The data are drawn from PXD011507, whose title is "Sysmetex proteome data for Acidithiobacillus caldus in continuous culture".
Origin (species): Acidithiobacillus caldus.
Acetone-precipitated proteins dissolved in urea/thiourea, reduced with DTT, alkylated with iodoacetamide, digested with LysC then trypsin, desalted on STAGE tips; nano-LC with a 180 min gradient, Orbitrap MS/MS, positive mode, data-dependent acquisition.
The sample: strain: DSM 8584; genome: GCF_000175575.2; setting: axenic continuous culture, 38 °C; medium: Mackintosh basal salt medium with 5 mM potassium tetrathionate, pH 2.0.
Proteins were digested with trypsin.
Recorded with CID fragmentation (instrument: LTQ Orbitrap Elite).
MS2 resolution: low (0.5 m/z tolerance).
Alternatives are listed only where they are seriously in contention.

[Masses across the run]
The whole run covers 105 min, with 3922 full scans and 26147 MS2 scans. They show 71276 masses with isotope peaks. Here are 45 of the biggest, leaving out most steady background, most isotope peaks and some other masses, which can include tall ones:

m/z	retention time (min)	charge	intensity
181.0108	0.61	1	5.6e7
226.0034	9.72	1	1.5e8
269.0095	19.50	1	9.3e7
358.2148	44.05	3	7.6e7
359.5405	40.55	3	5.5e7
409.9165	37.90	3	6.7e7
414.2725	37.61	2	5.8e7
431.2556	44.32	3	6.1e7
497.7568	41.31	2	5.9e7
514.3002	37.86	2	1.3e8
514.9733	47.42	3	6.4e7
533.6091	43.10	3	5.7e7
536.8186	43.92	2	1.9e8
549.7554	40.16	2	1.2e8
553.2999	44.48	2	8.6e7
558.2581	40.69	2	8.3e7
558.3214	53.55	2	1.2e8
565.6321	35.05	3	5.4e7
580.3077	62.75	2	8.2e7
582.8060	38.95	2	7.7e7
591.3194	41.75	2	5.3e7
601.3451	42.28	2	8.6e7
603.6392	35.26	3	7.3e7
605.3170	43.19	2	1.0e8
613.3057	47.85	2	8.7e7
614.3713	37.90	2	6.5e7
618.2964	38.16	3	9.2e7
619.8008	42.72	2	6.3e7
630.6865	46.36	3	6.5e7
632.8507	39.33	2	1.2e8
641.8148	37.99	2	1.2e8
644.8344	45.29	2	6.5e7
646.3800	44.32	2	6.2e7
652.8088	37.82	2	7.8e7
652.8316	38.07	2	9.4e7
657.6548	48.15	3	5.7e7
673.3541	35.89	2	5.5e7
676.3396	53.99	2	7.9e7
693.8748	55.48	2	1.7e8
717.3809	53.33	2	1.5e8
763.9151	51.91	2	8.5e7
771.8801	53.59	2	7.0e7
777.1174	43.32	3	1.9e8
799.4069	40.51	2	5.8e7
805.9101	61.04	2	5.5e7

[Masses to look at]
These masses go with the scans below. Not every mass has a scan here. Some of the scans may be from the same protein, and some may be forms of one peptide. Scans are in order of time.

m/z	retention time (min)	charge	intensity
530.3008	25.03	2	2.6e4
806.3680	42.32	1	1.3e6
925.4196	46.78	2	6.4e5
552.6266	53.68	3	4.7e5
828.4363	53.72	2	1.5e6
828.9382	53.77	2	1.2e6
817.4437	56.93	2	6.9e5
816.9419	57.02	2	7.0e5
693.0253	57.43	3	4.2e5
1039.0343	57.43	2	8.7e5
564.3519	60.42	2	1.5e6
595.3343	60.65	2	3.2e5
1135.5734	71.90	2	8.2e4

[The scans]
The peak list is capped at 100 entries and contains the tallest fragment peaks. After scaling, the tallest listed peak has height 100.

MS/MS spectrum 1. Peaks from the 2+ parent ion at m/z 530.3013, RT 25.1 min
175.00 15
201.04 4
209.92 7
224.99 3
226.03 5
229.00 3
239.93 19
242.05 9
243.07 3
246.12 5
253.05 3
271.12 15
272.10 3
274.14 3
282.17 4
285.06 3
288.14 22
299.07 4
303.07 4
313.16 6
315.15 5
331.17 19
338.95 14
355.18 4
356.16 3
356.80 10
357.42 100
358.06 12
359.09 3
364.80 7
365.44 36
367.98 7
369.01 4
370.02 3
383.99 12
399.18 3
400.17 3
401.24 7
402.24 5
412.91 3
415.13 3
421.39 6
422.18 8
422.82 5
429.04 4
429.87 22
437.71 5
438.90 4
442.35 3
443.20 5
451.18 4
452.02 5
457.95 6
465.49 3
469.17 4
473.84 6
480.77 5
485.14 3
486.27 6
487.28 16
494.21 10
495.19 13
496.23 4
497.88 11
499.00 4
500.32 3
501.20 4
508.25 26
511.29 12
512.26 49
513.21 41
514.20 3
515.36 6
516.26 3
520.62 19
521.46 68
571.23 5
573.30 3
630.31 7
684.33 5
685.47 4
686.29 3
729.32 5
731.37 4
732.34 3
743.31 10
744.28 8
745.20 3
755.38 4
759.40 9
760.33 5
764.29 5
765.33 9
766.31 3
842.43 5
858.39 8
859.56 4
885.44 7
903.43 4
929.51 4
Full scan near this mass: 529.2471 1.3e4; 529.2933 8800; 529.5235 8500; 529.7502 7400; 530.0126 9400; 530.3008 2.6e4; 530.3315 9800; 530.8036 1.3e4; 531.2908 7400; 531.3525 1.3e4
Ions assigned: 521.46: precursor-H2O++ | 365.44: b7++ | 288.14: b3 | 331.17: y3 | 175.00: b2 or y1 | 401.24: b4 | 729.32: b7
Rank 1: SSLLRDGVGR
Posterior probability: 35%
Other candidates: LSSALQERR, 20%

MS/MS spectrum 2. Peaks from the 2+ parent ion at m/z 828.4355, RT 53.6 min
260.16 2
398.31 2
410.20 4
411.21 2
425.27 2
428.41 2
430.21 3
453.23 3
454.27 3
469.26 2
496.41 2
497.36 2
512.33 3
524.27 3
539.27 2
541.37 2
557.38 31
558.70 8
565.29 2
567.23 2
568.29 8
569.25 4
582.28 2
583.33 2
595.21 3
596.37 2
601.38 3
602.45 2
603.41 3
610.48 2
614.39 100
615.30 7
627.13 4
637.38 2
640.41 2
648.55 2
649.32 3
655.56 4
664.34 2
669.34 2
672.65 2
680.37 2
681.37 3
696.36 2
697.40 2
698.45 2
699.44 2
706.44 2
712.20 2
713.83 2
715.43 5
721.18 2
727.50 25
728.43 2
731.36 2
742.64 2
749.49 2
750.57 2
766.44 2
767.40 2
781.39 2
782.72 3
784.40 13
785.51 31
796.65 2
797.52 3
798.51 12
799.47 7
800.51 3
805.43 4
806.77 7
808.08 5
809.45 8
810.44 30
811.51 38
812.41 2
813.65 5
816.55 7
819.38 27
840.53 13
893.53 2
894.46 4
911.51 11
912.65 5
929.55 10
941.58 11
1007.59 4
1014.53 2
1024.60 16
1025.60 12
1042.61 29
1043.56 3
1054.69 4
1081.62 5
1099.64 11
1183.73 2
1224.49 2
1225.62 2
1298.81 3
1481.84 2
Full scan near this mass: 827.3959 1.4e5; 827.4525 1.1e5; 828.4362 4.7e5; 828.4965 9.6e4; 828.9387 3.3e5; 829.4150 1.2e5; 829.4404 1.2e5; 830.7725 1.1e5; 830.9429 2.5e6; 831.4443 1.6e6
Ions assigned: 614.39: y6 | 557.38: y5 | 1042.61: b10 | 819.38: precursor-H2O++ | 727.50: y7 | 1024.60: b10-H2O | 840.53: y8 | 798.51: b8-H2O | 941.58: y9 | 1099.64: b11 | 911.51: b9-H2O | 929.55: b9 | 816.55: b8 | 615.30: y6 iso1 | 715.43: b7 | 912.65: b9-H2O iso1 | 1081.62: b11-H2O | 1054.69: y10 | 1043.56: b10 iso1 | 1298.81: y12 | 1183.73: y11 | 698.45: b7-NH3 | 728.43: y7 iso1 | 1481.84: b15
Rank 1: TNAADELTLIGPGVER
Posterior probability: 99%
Other candidates: none

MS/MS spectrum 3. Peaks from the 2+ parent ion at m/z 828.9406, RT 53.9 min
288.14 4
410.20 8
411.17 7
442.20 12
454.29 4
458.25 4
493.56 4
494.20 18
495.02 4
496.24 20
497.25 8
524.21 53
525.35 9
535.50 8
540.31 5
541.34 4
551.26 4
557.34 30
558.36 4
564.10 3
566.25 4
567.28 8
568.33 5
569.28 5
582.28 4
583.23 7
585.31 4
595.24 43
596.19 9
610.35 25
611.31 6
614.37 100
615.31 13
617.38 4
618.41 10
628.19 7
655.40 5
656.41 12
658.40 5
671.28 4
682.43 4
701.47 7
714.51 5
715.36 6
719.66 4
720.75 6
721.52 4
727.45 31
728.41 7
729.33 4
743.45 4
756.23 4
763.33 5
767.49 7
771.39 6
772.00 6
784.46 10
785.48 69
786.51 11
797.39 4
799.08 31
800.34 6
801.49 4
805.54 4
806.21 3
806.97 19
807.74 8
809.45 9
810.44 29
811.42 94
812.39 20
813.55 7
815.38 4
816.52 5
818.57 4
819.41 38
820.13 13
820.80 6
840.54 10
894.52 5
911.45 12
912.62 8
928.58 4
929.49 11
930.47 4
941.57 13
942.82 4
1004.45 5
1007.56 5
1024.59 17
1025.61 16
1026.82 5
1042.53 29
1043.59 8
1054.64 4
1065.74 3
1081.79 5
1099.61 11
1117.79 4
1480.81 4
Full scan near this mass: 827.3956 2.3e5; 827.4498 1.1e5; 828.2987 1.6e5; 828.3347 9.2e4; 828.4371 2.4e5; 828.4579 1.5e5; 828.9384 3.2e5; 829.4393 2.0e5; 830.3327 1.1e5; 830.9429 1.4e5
Ions assigned: 614.37: y6 | 819.41: precursor-H2O++ | 727.45: y7 | 557.34: y5 | 1042.53: b10 | 1024.59: b10-H2O | 941.57: y9 | 615.31: y6 iso1 | 442.20: y4-H2O | 911.45: b9-H2O | 929.49: b9 | 1099.61: b11 | 840.54: y8 | 1043.59: b10 iso1 | 912.62: b9-H2O iso1 | 728.41: y7 iso1 | 715.36: b7 | 816.52: b8 | 540.31: y5-NH3 | 558.36: y5 iso1 | 585.31: b6-NH3 | 1054.64: y10 | 930.47: b9 iso1
Rank 1: TNAADELTLIGPGVER at M+1
Posterior probability: 90%
Other candidates: none

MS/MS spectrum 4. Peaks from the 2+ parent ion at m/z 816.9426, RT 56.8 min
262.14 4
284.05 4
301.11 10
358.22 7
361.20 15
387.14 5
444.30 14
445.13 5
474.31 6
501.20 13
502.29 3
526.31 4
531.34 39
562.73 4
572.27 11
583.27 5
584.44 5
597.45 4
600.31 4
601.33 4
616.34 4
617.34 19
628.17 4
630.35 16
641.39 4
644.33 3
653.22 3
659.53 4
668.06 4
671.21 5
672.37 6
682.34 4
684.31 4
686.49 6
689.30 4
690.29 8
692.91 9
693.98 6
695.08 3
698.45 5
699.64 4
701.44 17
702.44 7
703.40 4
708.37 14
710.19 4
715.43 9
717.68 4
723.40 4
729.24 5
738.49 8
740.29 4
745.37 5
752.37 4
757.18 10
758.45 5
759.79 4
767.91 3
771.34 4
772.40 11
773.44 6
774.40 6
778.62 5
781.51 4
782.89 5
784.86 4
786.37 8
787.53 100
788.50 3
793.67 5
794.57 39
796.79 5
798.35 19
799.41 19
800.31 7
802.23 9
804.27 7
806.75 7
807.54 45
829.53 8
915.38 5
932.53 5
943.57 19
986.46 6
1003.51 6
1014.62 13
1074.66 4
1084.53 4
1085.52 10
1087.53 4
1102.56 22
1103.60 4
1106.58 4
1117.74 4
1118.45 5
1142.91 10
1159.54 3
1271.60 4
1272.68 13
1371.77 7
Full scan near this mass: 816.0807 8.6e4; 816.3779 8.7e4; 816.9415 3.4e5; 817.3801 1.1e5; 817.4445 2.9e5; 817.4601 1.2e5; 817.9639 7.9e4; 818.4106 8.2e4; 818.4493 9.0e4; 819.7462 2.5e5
Ions assigned: 807.54: precursor-H2O++ | 531.34: y5 | 1102.56: b10 | 943.57: y9 | 701.44: y7 | 630.35: y6 | 361.20: y3 | 1014.62: y10 | 1272.68: b12 | 1085.52: b10-NH3 | 692.91: y13++ | 829.53: y8 | 786.37: b7-H2O | 690.29: b6 | 702.44: y7 iso1 | 1371.77: b13 | 474.31: y4 | 986.46: b9-NH3 | 1003.51: b9 | 672.37: b6-H2O | 932.53: b8 | 915.38: b8-NH3 | 1103.60: b10 iso1 | 262.14: y2 | 1084.53: b10-H2O | 1271.60: y12 | 1159.54: b11
Rank 1: TFLEQANQAVGIVSR
Posterior probability: 99%
Other candidates: none

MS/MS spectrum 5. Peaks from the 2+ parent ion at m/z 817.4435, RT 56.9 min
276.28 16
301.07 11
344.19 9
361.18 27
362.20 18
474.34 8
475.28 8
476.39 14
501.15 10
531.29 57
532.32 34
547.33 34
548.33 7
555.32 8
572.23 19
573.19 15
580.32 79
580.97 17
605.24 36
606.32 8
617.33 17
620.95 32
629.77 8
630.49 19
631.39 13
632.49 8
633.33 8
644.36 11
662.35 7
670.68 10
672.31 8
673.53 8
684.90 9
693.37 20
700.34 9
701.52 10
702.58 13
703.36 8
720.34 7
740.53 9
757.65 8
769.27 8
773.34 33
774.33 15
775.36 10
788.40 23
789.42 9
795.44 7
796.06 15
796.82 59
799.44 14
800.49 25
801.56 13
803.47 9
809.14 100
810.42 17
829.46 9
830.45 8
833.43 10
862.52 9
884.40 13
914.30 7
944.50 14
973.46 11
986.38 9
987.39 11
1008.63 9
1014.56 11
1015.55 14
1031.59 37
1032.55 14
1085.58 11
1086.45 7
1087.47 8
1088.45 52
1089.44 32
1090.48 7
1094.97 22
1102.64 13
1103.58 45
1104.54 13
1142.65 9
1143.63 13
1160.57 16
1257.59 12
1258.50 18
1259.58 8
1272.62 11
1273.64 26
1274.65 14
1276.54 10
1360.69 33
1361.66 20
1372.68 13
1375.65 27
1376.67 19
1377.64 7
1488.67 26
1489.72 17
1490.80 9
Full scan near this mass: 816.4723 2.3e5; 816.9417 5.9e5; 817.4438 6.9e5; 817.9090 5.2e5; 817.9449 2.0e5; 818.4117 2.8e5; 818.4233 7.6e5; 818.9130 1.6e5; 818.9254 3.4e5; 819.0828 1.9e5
Compared with scan 4, the neutral mass is about 1.00 Da heavier. The peaks in common include that scan's y3, y4, y5, y6, y7, y8 and y13++.
Ions assigned: 531.29: y5 | 1103.58: b10 | 361.18: y3 | 1273.64: b12 | 788.40: b7-NH3 | 693.37: y13++ | 630.49: y6 | 1160.57: b11 | 944.50: y9 | 1015.55: y10 | 1274.65: b12 iso1 | 1104.54: b10 iso1 | 1372.68: b13 | 1143.63: y11 | 1085.58: b10-H2O | 1272.62: y12 | 987.39: b9-NH3 | 701.52: y7 | 344.19: b3-H2O or y3-NH3 | 986.38: b9-H2O | 829.46: y8 | 789.42: b7-NH3 iso1 | 474.34: y4 | 672.31: b6-H2O | 662.35: a6
Rank 1: TFLEQAN[Deamidated]QAVGIVSR
Posterior probability: 80%
Other candidates: TFLEQANQ[Deamidated]AVGIVSR, 10%

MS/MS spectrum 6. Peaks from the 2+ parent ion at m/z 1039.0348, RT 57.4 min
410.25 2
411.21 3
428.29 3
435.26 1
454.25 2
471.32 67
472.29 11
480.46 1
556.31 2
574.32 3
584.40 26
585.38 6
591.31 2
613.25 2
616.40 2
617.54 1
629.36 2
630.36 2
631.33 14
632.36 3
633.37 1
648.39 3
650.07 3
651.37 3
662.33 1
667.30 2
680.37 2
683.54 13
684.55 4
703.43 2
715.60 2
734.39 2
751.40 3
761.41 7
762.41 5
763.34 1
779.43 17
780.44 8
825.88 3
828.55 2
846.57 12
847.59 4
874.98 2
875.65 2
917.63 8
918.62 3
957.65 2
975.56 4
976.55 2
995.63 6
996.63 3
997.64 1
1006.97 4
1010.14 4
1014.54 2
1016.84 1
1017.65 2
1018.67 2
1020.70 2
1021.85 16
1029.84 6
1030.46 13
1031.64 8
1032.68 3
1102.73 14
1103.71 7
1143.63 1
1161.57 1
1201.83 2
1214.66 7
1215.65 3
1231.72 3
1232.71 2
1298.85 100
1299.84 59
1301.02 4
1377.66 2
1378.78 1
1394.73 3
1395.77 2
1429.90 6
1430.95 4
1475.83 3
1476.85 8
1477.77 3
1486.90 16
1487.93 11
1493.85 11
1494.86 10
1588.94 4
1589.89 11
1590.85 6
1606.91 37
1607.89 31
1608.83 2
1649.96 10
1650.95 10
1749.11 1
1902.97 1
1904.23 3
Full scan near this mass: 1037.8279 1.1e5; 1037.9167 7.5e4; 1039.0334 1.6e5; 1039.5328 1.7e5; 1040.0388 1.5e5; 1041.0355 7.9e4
Ions assigned: 1298.85: y12 | 471.32: y4 | 1299.84: y12 iso1 | 1606.91: b15 | 1607.89: b15 iso1 | 584.40: y5 | 779.43: b7 | 1486.90: y14 | 1102.73: y10 | 631.33: b6-NH3 | 1030.46: precursor-H2O++ | 683.54: y6 | 846.57: y7 | 472.29: y4 iso1 | 1487.93: y14 iso1 | 1493.85: b14 | 1589.89: b15-NH3 | 1494.86: b14 iso1 | 1650.95: y15 iso1 | 1649.96: y15 | 780.44: b7 iso1 | 1031.64: y9 | 1476.85: b14-NH3 | 917.63: y8 | 761.41: b7-H2O | 1103.71: y10 iso1 | 1214.66: b12-NH3 | 585.38: y5 iso1 | 1429.90: y13 | 1590.85: b15-NH3 iso1 | 1430.95: y13 iso1 | 684.55: y6 iso1 | 1588.94: b15-H2O | 975.56: b9 | 847.59: y7 iso1 | 1215.65: b12-NH3 iso1 | 1231.72: b12 | 1475.83: b14-H2O | 1477.77: b14-NH3 iso1 | 411.21: b4-NH3 | 918.62: y8 iso1 | 1032.68: y9 iso1 | 1394.73: b13 | 574.32: b5-NH3 | 751.40: a7 | 648.39: b6 | 428.29: b4 | 650.07: y12++ | 632.36: b6-NH3 iso1 | 410.25: b4-H2O | 1201.83: y11 | 1018.67: a10 | 1377.66: b13-NH3 | 1395.77: b13 iso1 | 874.98: y16++ | 1232.71: b12 iso1 | 630.36: b6-H2O | 976.55: b9 iso1 | 1378.78: b13-NH3 iso1 | 1143.63: b11-NH3
Rank 1: QAEVYGMPVANAYVIPAQR
Posterior probability: 99%
Other candidates: none

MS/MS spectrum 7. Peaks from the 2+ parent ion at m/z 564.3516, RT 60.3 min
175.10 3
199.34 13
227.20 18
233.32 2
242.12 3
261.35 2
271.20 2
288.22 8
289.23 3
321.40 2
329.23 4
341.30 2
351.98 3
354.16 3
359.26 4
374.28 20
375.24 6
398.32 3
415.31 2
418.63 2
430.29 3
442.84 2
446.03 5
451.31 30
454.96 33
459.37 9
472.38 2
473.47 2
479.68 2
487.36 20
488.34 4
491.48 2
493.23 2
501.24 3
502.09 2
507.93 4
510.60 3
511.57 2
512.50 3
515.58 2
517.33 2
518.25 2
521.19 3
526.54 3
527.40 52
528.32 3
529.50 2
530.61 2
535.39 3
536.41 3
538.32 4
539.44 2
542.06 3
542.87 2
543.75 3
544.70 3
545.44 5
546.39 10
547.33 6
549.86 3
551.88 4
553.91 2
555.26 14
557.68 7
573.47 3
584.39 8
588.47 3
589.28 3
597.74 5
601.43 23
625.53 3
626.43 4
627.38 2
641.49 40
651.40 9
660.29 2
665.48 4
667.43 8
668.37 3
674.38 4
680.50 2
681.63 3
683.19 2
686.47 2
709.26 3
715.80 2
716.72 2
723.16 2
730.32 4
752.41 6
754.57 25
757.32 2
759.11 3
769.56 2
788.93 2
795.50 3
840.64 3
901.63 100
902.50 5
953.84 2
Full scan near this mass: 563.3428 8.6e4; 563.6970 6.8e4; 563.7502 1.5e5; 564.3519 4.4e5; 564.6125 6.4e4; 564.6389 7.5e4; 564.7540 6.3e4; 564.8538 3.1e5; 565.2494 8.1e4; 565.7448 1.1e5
Ions assigned: 901.63: y8 | 527.40: y5 | 641.49: y6 | 451.31: y8++ | 754.57: y7 | 601.43: b5 | 487.36: b4 | 374.28: b3 | 227.20: b2 | 555.26: precursor-H2O++ | 199.34: a2 | 459.37: a4 | 584.39: b5-NH3 | 288.22: y2 | 375.24: b3 iso1 | 902.50: y8 iso1 | 488.34: b4 iso1 | 359.26: y3 | 573.47: a5 | 175.10: y1 | 528.32: y5 iso1 | 840.64: b8 | 430.29: y4 | 271.20: y2-NH3 | 769.56: b7
Rank 1: IIFLNPAAIR
Posterior probability: 99%
Other candidates: none

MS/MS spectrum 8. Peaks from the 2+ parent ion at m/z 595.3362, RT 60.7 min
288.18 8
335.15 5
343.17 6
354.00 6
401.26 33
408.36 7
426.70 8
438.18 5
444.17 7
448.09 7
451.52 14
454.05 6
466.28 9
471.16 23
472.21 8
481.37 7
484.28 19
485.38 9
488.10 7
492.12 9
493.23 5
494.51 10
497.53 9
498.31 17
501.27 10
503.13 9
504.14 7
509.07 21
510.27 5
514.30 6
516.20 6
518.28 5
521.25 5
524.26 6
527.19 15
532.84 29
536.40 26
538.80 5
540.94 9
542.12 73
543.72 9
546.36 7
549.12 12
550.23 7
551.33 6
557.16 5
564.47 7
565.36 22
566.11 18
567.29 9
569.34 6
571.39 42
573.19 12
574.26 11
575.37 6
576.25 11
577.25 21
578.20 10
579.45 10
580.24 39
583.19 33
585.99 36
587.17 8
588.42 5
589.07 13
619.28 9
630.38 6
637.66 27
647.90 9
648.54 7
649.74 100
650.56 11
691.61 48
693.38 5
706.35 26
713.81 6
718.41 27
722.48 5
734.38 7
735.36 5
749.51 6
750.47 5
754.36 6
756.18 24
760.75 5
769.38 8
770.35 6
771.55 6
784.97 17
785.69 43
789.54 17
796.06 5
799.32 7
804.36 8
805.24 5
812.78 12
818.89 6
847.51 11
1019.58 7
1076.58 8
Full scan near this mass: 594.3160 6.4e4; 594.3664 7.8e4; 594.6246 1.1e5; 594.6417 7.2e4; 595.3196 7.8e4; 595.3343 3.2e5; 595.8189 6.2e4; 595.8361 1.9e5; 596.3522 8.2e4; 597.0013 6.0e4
Ions assigned: 571.39: y5 | 585.99: precursor-H2O++ | 401.26: y3 | 718.41: y6 | 789.54: b8 | 847.51: y7 | 619.28: b6 | 1076.58: y10 | 288.18: y2 | 1019.58: y9 | 514.30: y4 | 343.17: b4
Rank 1: LGGDEFGIILR
Posterior probability: 99%
Other candidates: none

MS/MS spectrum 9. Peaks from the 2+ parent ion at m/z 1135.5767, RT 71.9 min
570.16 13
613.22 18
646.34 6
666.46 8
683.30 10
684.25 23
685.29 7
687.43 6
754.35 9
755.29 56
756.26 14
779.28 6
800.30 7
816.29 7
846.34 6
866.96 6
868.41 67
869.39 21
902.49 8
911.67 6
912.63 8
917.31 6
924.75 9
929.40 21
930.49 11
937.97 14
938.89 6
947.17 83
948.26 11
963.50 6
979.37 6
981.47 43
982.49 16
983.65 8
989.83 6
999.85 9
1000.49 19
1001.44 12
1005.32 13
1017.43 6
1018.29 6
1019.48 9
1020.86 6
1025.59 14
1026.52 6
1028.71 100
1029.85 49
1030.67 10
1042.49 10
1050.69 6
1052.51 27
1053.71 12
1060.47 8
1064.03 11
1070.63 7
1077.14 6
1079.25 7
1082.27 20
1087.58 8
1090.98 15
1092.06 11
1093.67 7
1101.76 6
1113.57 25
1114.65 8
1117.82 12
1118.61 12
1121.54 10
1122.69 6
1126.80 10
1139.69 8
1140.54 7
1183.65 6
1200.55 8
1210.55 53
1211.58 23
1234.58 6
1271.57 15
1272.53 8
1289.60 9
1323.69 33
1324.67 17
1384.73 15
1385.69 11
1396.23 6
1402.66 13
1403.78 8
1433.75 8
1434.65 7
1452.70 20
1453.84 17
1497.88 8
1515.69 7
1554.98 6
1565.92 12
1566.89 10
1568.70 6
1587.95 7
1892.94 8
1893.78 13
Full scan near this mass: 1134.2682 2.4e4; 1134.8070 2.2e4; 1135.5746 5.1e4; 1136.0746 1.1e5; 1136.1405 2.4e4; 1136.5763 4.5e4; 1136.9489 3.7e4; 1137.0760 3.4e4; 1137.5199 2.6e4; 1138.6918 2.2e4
Ions assigned: 1028.71: y22++ | 947.17: y21++ | 868.41: y11 | 755.29: y10 | 1210.55: y15 | 981.47: y12 | 1323.69: y16 | 1052.51: y13 | 1113.57: b10-H2O | 684.25: y9 | 1211.58: y15 iso1 | 929.40: b8-H2O | 869.39: y11 iso1 | 1452.70: y17 | 613.22: y8 | 1324.67: y16 iso1 | 1453.84: y17 iso1 | 982.49: y12 iso1 | 1090.98: b23++ | 1271.57: b12-H2O | 1384.73: b13-H2O | 756.26: y10 iso1 | 570.16: y14++ | 1402.66: b13 | 1053.71: y13 iso1 | 1565.92: y18 | 930.49: b8-H2O iso1 | 1385.69: b13-H2O iso1 | 1042.49: b9-H2O | 1566.89: y18 iso1 | 1121.54: y14-H2O | 1126.80: precursor-H2O++ | 1289.60: b12 | 1892.94: y21 | 1060.47: b9 | 1272.53: b12-H2O iso1 | 1403.78: b13 iso1 | 1114.65: b10-H2O iso1 | 1497.88: b14-H2O | 1139.69: y14 | 1200.55: b11-H2O | 800.30: b7-H2O | 1515.69: b14 | 685.29: y9 iso1 | 963.50: y12-H2O | 1568.70: b15-H2O | 1122.69: y14-H2O iso1
Rank 1: ITYPDDLELASAILAAHGSGGGAA
Posterior probability: 99%
Other candidates: none

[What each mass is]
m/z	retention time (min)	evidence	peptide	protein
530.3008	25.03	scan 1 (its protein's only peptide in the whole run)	SSLLRDGVGR (only a guess)	Cyclic pyranopterin phosphate synthase MoaA (A0A1E7YW52), if the peptide is right (rests on one peptide)
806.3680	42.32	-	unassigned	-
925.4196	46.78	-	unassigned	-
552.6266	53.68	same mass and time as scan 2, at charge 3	TNAADELTLIGPGVER	PAS domain S-box protein (A0A1E7YS55)
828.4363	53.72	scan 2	TNAADELTLIGPGVER	PAS domain S-box protein (A0A1E7YS55)
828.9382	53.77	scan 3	TNAADELTLIGPGVER at M+1	PAS domain S-box protein (A0A1E7YS55)
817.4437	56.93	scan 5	TFLEQAN[Deamidated]QAVGIVSR (uncertain)	PAS domain S-box protein (A0A1E7YS55)
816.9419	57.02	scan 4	TFLEQANQAVGIVSR	PAS domain S-box protein (A0A1E7YS55)
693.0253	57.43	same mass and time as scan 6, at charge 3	QAEVYGMPVANAYVIPAQR	PAS domain S-box protein (A0A1E7YS55)
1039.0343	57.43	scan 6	QAEVYGMPVANAYVIPAQR	PAS domain S-box protein (A0A1E7YS55)
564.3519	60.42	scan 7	IIFLNPAAIR	PAS domain S-box protein (A0A1E7YS55)
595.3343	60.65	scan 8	LGGDEFGIILR	PAS domain S-box protein (A0A1E7YS55)
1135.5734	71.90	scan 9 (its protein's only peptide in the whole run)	ITYPDDLELASAILAAHGSGGGAA	ispD (rests on one peptide)

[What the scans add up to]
- Scans 2, 3, 4, 5, 6, 7 and 8: 5 peptides of PAS domain S-box protein (BAE27_08990, A0A1E7YS55). These scans cover residues 20-29, 141-156, 162-180, 261-275 and 326-336 of its 437 residues.